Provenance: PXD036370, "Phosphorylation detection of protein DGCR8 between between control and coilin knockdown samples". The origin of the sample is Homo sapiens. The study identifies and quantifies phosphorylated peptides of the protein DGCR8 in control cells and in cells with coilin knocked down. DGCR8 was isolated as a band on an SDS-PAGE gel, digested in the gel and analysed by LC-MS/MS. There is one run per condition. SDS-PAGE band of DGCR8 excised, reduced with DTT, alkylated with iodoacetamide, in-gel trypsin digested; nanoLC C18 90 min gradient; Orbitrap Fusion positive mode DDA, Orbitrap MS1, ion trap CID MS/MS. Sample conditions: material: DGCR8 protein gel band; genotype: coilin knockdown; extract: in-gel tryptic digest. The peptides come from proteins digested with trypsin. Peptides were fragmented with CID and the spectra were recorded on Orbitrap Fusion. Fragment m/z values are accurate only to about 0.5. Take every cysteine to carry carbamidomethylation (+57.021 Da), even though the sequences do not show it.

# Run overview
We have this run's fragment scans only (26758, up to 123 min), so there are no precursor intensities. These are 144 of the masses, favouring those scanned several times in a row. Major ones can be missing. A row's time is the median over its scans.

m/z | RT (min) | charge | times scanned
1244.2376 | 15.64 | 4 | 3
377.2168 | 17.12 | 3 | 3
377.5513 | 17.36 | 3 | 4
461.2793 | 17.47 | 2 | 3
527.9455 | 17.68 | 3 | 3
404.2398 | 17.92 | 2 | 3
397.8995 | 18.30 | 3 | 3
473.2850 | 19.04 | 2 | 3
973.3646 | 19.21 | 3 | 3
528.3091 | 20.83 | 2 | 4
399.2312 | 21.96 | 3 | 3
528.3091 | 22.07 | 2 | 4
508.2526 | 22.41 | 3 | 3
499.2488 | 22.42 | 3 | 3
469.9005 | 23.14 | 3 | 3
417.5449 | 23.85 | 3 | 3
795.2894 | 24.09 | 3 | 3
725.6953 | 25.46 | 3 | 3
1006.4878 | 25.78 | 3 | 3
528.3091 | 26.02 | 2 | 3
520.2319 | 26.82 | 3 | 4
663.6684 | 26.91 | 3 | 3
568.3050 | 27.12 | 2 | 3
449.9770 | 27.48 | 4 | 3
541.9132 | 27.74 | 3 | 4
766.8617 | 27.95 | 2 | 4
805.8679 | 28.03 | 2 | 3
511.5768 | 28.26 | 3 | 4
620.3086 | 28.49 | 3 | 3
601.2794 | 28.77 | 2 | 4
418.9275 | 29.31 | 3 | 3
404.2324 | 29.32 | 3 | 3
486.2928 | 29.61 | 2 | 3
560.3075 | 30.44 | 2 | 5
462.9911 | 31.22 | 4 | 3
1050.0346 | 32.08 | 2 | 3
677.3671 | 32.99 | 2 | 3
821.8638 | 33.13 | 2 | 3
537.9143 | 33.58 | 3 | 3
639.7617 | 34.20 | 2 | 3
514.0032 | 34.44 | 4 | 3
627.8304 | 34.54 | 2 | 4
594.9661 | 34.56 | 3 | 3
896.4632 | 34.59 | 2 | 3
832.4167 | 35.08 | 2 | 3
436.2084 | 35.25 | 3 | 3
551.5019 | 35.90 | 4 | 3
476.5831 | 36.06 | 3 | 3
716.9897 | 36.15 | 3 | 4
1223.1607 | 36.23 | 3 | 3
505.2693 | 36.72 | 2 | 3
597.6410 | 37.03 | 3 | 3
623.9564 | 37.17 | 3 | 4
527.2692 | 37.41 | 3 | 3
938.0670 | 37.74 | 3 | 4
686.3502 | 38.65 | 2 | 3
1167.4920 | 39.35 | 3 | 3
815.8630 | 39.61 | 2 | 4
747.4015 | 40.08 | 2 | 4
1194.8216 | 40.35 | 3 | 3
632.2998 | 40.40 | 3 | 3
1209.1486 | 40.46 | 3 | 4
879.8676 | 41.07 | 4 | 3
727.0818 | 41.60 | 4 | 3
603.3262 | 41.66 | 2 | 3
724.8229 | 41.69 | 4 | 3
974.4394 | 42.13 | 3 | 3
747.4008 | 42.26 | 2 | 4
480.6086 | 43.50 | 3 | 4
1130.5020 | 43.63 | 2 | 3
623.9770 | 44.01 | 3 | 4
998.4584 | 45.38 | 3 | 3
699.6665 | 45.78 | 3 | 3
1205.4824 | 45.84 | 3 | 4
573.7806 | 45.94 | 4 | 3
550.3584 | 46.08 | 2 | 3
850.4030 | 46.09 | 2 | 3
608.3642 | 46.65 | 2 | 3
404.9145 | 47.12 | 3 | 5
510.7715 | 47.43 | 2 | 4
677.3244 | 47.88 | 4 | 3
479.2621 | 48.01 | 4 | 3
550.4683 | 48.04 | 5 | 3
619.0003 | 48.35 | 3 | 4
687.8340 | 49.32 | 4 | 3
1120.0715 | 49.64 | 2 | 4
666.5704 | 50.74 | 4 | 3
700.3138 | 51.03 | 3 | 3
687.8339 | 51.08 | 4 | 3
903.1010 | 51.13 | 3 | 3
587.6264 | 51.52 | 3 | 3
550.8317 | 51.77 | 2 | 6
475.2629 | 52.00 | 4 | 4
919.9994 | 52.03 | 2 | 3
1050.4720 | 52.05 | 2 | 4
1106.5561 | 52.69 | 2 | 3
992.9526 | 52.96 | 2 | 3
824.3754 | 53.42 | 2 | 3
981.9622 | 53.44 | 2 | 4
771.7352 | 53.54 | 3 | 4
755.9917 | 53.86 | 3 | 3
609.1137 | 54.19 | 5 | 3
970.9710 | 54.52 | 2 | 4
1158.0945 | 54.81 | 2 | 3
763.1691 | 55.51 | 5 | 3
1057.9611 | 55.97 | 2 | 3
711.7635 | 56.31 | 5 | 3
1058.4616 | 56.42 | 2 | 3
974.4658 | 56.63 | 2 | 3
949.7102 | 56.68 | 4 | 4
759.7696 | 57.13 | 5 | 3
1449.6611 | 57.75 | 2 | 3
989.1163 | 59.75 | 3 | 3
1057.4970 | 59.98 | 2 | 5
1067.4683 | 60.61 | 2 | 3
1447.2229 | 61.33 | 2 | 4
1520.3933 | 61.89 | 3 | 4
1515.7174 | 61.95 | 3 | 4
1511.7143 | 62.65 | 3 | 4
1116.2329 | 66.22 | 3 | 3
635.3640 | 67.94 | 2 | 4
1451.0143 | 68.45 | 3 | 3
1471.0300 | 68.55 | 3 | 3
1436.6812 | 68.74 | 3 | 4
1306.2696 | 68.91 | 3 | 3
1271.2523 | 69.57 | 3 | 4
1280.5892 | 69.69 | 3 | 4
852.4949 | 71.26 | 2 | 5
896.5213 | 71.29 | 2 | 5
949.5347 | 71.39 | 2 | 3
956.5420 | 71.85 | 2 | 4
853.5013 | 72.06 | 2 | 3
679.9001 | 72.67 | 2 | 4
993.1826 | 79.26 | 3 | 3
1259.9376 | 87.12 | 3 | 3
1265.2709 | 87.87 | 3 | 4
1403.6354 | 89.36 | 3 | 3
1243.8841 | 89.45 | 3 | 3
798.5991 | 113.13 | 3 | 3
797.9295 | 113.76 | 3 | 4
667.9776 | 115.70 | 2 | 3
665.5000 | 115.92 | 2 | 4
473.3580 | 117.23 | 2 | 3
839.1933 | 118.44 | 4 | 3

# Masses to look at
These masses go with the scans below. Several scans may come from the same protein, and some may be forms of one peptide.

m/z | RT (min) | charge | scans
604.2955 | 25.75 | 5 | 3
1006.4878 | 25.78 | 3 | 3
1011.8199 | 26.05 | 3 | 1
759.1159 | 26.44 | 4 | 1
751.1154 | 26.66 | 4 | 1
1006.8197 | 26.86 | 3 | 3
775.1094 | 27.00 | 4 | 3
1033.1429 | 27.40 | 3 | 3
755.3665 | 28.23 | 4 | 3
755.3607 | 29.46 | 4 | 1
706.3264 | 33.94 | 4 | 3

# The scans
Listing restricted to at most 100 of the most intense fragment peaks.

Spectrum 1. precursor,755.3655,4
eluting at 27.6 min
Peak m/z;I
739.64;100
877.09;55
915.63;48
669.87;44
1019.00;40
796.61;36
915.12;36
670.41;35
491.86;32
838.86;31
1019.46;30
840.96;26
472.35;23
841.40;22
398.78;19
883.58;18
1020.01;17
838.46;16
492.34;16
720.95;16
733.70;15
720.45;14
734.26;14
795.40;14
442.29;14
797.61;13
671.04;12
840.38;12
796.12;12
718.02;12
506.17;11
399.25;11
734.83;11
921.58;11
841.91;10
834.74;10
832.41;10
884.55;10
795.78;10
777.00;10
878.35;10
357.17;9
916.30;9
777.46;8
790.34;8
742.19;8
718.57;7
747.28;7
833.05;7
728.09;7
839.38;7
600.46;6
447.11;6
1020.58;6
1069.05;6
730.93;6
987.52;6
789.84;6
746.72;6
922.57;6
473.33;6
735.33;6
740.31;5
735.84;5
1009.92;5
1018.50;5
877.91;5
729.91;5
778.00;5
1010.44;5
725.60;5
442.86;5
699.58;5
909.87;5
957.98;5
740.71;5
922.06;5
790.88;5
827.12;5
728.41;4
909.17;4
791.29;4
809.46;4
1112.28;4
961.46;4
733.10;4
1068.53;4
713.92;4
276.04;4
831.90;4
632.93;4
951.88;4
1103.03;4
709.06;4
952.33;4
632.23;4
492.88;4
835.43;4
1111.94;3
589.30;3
Peak labels:
276.04,b2
398.78,y7++
442.29,y8++
472.35,y4
473.33,y4 M+1
491.86,y9++
506.17,b4
600.46,y5
669.87,y13++
699.58,y6
720.45,y14++
777.00,y15++
790.34,b13++
795.78,y22+++
796.61,y7
797.61,y7 M+1
834.74,y16++
838.86,y23+++
840.96,b14++
877.09,y24+++
878.35,y17++
883.58,y8
884.55,y8 M+1
915.12,y25+++
921.58,y18++
961.46,b17++
1019.00,b18++
1068.53,b19++
Call: M[Oxidation]KDN[Deamidated]EEREQSSDLTPSGDVSPVKPLSR
Confidence: fairly high, 85%
Could also be: M[Oxidation]KDNEEREQ[Deamidated]SSDLTPSGDVSPVKPLSR [very low, 10%]

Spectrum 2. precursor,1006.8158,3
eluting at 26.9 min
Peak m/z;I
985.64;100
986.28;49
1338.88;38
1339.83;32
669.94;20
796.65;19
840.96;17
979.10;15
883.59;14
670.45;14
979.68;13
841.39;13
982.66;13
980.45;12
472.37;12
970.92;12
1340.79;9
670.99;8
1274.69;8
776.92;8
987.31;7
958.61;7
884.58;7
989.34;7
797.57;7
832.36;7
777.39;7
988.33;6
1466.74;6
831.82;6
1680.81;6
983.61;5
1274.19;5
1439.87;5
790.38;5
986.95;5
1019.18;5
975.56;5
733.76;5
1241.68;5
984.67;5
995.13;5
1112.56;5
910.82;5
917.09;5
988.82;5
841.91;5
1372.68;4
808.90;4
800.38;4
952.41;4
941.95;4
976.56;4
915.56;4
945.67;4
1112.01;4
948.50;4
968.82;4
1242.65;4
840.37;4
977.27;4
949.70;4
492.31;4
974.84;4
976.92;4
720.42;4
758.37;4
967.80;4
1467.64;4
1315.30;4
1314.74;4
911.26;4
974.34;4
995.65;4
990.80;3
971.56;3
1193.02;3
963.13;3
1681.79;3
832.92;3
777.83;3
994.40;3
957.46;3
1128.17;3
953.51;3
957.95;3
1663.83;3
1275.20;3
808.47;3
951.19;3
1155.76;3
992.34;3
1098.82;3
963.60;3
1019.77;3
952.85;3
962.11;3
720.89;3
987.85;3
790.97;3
Same neutral mass as scan 1, at another charge. The peaks in common include scan 1's b13++, b14++, y4, y7, y8, y13++ and y14++.
Peak labels:
472.37,y4
669.94,y13++
720.42,y14++
790.38,b13++
796.65,y7
797.57,y7 M+1
840.96,b14++
883.59,y8
884.58,y8 M+1
982.66,y9
983.61,y9 M+1
985.64,y19++
1112.01,b20++
1128.17,y21++
1241.68,y12
1242.65,y12 M+1
1274.19,b23++
1314.74,y24++
1338.88,y13
1339.83,y13 M+1
1439.87,y14
1466.74,b12
1467.64,b12 M+1
1680.81,b14
1681.79,b14 M+1
Call: M[Oxidation]KDN[Deamidated]EEREQSSDLTPSGDVSPVKPLSR
Confidence: low, 55%
Could also be: M[Oxidation]KDNEEREQ[Deamidated]SSDLTPSGDVSPVKPLSR [very low, 25%]

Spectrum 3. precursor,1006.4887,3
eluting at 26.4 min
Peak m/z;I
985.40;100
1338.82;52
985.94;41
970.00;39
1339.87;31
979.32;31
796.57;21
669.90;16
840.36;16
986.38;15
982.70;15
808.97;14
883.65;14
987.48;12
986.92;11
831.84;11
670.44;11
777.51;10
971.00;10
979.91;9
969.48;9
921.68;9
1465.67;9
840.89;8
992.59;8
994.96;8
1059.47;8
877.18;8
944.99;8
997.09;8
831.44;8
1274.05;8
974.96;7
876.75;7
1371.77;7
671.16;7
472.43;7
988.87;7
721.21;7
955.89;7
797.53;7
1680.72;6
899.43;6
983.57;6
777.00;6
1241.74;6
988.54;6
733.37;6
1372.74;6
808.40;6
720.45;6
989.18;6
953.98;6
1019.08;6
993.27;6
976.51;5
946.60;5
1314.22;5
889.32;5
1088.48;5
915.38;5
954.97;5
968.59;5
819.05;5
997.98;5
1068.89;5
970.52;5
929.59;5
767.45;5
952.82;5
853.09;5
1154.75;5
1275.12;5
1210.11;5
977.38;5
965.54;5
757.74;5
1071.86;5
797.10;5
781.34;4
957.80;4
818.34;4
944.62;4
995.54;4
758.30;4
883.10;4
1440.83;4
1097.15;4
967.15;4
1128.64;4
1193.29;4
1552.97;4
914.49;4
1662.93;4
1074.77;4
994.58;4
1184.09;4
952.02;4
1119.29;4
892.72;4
Compared with scan 1, the neutral mass is about 0.99 Da lighter. The peaks in common include that scan's y4, y7, y8, y13++, y14++, y15++ and y18++.
Peak labels:
472.43,y4
669.90,y13++
720.45,y14++
777.00,y15++
796.57,y7
840.36,b14++
883.65,y8
921.68,y18++
982.70,y9
983.57,y9 M+1
985.40,y19++
1154.75,y11
1241.74,y12
1314.22,y24++
1338.82,y13
1339.87,y13 M+1
1371.77,y25++
1465.67,b12
1552.97,y15
Call: M[Oxidation]KDNEEREQSSDLTPSGDVSPVKPLSR
Confidence: high, 99%
Could also be: none in contention

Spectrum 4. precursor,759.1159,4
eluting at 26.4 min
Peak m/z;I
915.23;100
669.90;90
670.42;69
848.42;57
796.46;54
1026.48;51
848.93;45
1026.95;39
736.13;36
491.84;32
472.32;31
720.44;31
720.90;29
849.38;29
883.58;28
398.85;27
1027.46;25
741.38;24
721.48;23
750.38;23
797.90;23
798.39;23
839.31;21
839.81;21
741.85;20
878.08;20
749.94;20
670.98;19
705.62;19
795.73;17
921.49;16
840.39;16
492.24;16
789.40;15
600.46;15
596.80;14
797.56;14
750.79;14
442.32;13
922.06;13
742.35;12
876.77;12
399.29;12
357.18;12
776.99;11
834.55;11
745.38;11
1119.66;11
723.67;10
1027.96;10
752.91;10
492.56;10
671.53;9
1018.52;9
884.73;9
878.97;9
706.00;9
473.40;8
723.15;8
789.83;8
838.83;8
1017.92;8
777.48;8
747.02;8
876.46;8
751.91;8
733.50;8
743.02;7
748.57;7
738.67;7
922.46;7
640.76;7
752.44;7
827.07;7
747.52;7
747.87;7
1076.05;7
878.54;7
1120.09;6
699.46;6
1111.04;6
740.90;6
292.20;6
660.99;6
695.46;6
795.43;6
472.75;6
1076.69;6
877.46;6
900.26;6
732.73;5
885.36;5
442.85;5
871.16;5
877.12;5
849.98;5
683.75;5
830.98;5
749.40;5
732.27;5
Compared with scan 3, this peptide measures about 15.99 Da heavier. The peaks in common include scan 3's y4, y7, y8, y13++, y14++, y15++ and y18++. Moved by the same mass, divided by the ion's charge: scan 3's b14++ to 848.42.
Peak labels:
292.20,b2
398.85,y7++
442.32,y8++
472.32,y4
491.84,y9++
596.80,b9++
600.46,y5
669.90,y13++
699.46,y6
720.44,y14++
741.38,b12++
776.99,y15++
796.46,y7
797.56,y7 M+1
797.90,b13++
834.55,y16++
848.42,b14++
878.08,y17++
883.58,y8
884.73,y8 M+1
915.23,y25+++
921.49,y18++
1026.48,b18++
1076.05,b19++
Call: M[Dioxidation]KDNEEREQSSDLTPSGDVSPVKPLSR
Confidence: medium, 80%
Could also be: none in contention

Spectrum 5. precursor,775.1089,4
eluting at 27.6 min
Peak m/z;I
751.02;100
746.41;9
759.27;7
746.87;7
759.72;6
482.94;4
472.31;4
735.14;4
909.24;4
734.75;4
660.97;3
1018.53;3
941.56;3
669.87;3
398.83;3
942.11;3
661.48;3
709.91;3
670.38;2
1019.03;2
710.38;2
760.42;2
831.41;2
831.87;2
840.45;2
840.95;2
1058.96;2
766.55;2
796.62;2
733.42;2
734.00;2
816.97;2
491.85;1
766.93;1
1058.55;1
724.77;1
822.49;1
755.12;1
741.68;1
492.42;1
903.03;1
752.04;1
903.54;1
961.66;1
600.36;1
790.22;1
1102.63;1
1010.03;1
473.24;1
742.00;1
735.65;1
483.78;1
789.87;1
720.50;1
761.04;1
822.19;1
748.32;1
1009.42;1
Peak labels:
398.83,y7++
472.31,y4
473.24,y4 M+1
660.97,y13-H3PO4++
709.91,y13++
746.41,b6-NH3 or y21-H3PO4+++
751.02,p-H3PO4++++
840.45,b14++
Call: M[Oxidation]KDNEEREQSSDLTPS[Phospho]GDVSPVKPLSR
Confidence: very low, 35%
Could also be: M[Oxidation]KDNEEREQSSDLT[Phospho]PSGDVSPVKPLSR [very low, 35%]; M[Oxidation]KDNEEREQSSDLTPSGDVS[Phospho]PVKPLSR [very low, 20%]

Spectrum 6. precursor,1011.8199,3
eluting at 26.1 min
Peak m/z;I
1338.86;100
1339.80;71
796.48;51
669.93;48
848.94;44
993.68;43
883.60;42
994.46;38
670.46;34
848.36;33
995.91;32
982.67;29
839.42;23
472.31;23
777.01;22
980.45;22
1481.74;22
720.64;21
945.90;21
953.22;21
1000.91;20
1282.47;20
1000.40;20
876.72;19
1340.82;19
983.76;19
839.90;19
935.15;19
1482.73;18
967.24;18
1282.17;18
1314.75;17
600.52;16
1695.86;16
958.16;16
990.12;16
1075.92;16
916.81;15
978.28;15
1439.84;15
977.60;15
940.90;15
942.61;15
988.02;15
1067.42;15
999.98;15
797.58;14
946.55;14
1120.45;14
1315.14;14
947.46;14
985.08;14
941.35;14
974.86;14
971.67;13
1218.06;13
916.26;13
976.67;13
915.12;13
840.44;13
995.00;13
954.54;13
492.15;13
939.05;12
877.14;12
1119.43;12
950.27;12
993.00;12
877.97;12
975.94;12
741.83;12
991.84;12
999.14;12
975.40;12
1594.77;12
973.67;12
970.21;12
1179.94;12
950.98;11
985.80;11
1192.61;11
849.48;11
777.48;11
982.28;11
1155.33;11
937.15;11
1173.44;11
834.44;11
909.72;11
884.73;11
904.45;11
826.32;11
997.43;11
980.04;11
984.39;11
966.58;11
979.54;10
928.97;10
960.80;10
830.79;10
Relative to scan 3, this peptide measures about 15.99 Da heavier. Shared peaks include scan 3's y7, y8, y9, y13, y13++, y14++, y15++ and y19++. Moved by the same mass, divided by the ion's charge: scan 3's b14++ to 848.36.
Peak labels:
472.31,y4
600.52,y5
669.93,y13++
720.64,y14++
777.01,y15++
796.48,y7
797.58,y7 M+1
834.44,y16++
848.36,b14++
883.60,y8
884.73,y8 M+1
982.67,y9
983.76,y9 M+1
985.80,y19++
1075.92,b19++
1192.61,b9 or y22++
1338.86,y13
1339.80,y13 M+1
1439.84,y14
1594.77,b13
1695.86,b14
Call: M[Dioxidation]KDNEEREQSSDLTPSGDVSPVKPLSR
Confidence: low, 60%
Could also be: none in contention

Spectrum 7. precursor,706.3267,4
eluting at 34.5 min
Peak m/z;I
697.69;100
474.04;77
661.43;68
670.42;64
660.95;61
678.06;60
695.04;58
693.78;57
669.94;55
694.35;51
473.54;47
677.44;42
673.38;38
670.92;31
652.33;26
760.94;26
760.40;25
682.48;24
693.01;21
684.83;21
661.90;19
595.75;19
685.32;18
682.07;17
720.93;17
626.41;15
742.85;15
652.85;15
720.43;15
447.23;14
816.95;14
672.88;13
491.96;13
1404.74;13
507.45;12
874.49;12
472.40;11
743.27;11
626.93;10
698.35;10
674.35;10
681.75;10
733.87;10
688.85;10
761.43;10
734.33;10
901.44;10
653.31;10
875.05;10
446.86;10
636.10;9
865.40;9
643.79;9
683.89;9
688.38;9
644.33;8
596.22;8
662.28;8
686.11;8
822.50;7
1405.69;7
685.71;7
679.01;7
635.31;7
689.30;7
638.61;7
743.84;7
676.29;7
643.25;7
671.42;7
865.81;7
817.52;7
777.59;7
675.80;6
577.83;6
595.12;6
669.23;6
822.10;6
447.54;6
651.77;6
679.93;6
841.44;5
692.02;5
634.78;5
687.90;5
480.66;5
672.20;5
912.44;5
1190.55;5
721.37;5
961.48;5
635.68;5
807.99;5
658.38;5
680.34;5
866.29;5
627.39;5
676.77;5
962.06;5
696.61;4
Compared with scan 3, the neutral mass is about 195.17 Da lighter. The peaks in common include that scan's y4 and y13++. Shifted by that mass, divided by the ion's charge: that scan's b14++ to 743.27 (b12++ here).
Peak labels:
447.23,y13+++
472.40,y4
491.96,y9++
507.45,y14+++
595.75,b10++
644.33,b5
652.33,b11++
669.94,y13++
682.07,p-H3PO4++++
693.78,b12-H3PO4++
733.87,b12-H2O++
743.27,b12++
760.40,y14++
816.95,y15++ or b22+++
874.49,y16++
901.44,b7
1190.55,b10
Call: DNEEREQSSDLT[Phospho]PSGDVSPVKPLSR
Confidence: medium, 75%
Could also be: DNEEREQSSDLTPS[Phospho]GDVSPVKPLSR [very low, 20%]

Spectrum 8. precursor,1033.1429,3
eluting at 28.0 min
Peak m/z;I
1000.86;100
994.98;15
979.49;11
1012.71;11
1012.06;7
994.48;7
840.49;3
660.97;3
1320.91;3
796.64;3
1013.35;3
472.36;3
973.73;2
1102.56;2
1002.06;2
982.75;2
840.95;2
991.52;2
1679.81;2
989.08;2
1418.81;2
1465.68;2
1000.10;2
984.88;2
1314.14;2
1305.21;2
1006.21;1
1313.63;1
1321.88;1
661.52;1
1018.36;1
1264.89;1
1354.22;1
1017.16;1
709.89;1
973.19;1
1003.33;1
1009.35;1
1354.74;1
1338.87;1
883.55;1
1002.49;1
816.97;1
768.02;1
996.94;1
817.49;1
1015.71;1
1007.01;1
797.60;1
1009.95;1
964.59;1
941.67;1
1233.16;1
Relative to scan 3, the neutral mass is about 79.96 Da heavier. Shared peaks include that scan's b14++, y4, y7 and y9. Shifted by that mass: that scan's y13 to 1418.81.
Peak labels:
472.36,y4
660.97,y13-H3PO4++
796.64,y7
797.60,y7 M+1
840.49,b14++
982.75,y9
1000.86,p-H3PO4+++
1102.56,b20-H3PO4++
1320.91,y13-H3PO4
1321.88,y13-H3PO4 M+1
1418.81,y13
1679.81,b14
Call: M[Oxidation]KDNEEREQSSDLTPS[Phospho]GDVSPVKPLSR
Confidence: low, 60%
Could also be: M[Oxidation]KDNEEREQSSDLTPSGDVS[Phospho]PVKPLSR [very low, 25%]

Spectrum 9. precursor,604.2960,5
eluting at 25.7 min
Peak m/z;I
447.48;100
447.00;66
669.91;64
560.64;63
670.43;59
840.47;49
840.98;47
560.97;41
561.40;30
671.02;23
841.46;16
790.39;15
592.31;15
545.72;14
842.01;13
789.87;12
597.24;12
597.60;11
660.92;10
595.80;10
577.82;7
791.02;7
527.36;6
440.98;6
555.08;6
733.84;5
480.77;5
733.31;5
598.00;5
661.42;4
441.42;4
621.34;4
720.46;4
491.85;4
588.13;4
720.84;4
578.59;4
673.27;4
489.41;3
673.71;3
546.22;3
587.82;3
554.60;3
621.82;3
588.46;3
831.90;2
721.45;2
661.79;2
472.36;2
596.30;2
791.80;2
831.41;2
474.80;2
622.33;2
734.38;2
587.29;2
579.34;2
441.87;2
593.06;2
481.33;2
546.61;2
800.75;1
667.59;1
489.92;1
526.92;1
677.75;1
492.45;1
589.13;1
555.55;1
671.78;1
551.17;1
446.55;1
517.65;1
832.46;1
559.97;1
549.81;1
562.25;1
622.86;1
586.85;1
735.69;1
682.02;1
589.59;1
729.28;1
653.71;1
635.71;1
The same neutral mass as scan 3, in a different charge state. The peaks in common include scan 3's b14++, y4 and y13++.
Peak labels:
447.00,y13+++
472.36,y4
560.64,b14+++
660.92,y13-H2O++
669.91,y13++
789.87,b13++
840.47,b14++
Call: M[Oxidation]KDNEEREQSSDLTPSGDVSPVKPLSR
Confidence: fairly high, 90%
Could also be: none in contention

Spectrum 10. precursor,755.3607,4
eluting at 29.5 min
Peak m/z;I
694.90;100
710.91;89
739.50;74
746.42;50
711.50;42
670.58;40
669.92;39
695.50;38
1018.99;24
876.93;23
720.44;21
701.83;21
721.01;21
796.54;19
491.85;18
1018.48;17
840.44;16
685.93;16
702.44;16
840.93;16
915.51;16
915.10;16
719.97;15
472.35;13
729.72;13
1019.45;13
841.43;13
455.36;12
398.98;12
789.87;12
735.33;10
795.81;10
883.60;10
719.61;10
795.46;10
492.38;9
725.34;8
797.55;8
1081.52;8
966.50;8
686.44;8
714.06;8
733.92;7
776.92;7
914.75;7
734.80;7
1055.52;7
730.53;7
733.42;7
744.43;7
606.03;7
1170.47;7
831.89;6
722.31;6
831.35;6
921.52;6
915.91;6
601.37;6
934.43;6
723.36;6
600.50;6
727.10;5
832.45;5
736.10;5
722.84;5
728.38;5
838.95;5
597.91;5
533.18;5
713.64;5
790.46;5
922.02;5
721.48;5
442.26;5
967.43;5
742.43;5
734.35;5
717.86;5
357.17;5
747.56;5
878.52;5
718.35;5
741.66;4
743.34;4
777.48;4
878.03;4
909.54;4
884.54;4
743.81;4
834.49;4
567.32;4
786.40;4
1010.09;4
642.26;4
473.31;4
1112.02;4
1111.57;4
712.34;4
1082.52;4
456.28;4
Same precursor as scan 1, but 2 min later. Shared peaks include scan 1's y7, y7++, y8, y9++, y13++, y14++, y22+++ and y24+++.
Peak labels:
398.98,y7++
455.36,y4-NH3
456.28,y4-NH3 M+1
472.35,y4
473.31,y4 M+1
491.85,y9++
600.50,y5
669.92,y13++
711.50,y14-H2O++
720.44,y14++
795.81,y22+++
796.54,y7
797.55,y7 M+1
840.93,b14++
876.93,y24+++
883.60,y8
884.54,y8 M+1
1018.99,b18++
Call: M[Oxidation]KDN[Deamidated]EEREQSSDLTPSGDVSPVKPLSR
Confidence: low, 60%
Could also be: M[Oxidation]KDNEEREQ[Deamidated]SSDLTPSGDVSPVKPLSR [very low, 25%]

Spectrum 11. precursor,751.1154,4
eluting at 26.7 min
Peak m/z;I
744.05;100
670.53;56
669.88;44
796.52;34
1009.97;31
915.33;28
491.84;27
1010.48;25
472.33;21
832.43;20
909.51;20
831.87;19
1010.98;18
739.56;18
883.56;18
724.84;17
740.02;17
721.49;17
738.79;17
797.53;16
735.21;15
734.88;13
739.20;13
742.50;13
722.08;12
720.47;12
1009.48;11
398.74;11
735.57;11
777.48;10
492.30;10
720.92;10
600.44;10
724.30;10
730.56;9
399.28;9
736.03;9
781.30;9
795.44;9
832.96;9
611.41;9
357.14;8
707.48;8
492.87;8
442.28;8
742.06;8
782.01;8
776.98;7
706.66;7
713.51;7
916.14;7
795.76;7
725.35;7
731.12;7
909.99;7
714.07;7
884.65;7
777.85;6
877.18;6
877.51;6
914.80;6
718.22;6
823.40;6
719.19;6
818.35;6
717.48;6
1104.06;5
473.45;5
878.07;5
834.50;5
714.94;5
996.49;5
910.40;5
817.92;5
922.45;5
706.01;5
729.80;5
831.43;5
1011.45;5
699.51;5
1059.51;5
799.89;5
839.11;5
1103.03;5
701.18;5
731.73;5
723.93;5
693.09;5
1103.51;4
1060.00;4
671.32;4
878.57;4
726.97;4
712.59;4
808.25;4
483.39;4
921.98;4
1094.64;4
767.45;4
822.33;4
Against scan 9, the neutral mass is about 16.01 Da lighter. Recurring here: scan 9's y4 and y13++. Shifted by that mass, divided by the ion's charge: that scan's b14++ to 832.43.
Peak labels:
357.14,b3-H2O or y3-H2O
398.74,y7++
472.33,y4
473.45,y4 M+1
491.84,y9++
600.44,y5
669.88,y13++
699.51,y6
720.47,y14++
796.52,y7
797.53,y7 M+1
832.43,b14++
883.56,y8
884.65,y8 M+1
1010.48,b18++
Call: MKDNEEREQSSDLTPSGDVSPVKPLSR
Confidence: high, 99%
Could also be: none in contention

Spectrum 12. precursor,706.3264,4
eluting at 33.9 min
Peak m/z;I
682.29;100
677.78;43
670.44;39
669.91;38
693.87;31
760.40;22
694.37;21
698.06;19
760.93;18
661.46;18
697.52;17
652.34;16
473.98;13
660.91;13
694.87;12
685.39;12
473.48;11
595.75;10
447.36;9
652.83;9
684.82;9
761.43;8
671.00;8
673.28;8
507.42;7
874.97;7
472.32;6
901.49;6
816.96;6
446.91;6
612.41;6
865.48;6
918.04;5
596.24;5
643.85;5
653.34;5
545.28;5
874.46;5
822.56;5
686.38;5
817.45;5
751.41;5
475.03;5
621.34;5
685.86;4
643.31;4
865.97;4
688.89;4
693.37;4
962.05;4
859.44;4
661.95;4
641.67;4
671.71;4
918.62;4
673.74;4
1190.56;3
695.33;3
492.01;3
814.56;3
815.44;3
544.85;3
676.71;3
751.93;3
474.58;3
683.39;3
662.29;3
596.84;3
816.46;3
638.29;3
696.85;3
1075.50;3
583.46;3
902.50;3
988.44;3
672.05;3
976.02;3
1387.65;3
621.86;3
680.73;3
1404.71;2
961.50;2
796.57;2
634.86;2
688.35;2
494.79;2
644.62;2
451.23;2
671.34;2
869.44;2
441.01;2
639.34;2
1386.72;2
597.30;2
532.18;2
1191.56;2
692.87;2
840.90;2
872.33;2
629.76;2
Peak labels:
472.32,y4
595.75,b10++
652.34,b11++ or y12-H2O++
660.91,y13-H3PO4++
661.46,y12++
682.29,p-H3PO4++++
693.87,b12-H2O++
760.40,y14++
796.57,y7
901.49,b7
902.50,b7 M+1
988.44,b8
1075.50,b9
1190.56,b10
1191.56,b10 M+1
1404.71,b12
Call: DNEEREQSSDLTPSGDVS[Phospho]PVKPLSR
Confidence: low, 40%
Could also be: DNEEREQSSDLT[Phospho]PSGDVSPVKPLSR [very low, 30%]; DNEEREQSSDLTPS[Phospho]GDVSPVKPLSR [very low, 30%]

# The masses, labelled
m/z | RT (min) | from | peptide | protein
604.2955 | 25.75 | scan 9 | M[Oxidation]KDNEEREQSSDLTPSGDVSPVKPLSR | DGCR8
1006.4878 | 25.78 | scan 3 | M[Oxidation]KDNEEREQSSDLTPSGDVSPVKPLSR | DGCR8
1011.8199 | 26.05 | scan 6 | M[Dioxidation]KDNEEREQSSDLTPSGDVSPVKPLSR (uncertain) | DGCR8, if the peptide is right
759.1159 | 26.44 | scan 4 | M[Dioxidation]KDNEEREQSSDLTPSGDVSPVKPLSR (uncertain) | DGCR8, if the peptide is right
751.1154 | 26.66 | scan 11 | MKDNEEREQSSDLTPSGDVSPVKPLSR | DGCR8
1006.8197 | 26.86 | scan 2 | M[Oxidation]KDN[Deamidated]EEREQSSDLTPSGDVSPVKPLSR (site uncertain) | DGCR8
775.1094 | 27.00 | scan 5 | M[Oxidation]KDNEEREQSSDLTPS[Phospho]GDVSPVKPLSR (site uncertain) | DGCR8
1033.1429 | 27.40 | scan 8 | M[Oxidation]KDNEEREQSSDLTPS[Phospho]GDVSPVKPLSR (site uncertain) | DGCR8
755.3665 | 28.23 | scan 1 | M[Oxidation]KDN[Deamidated]EEREQSSDLTPSGDVSPVKPLSR (site uncertain) | DGCR8
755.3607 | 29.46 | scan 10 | M[Oxidation]KDN[Deamidated]EEREQSSDLTPSGDVSPVKPLSR (site uncertain) | DGCR8
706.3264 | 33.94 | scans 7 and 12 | DNEEREQSSDLT[Phospho]PSGDVSPVKPLSR (site uncertain) | DGCR8

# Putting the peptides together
- Scans 1, 2, 3, 5, 7, 8, 9, 10, 11 and 12: 2 peptides of Microprocessor complex subunit DGCR8 (DGCR8, Q8WYQ5). These scans cover residues 358-384 of its 773 residues. Scans 4 and 6 may belong here too.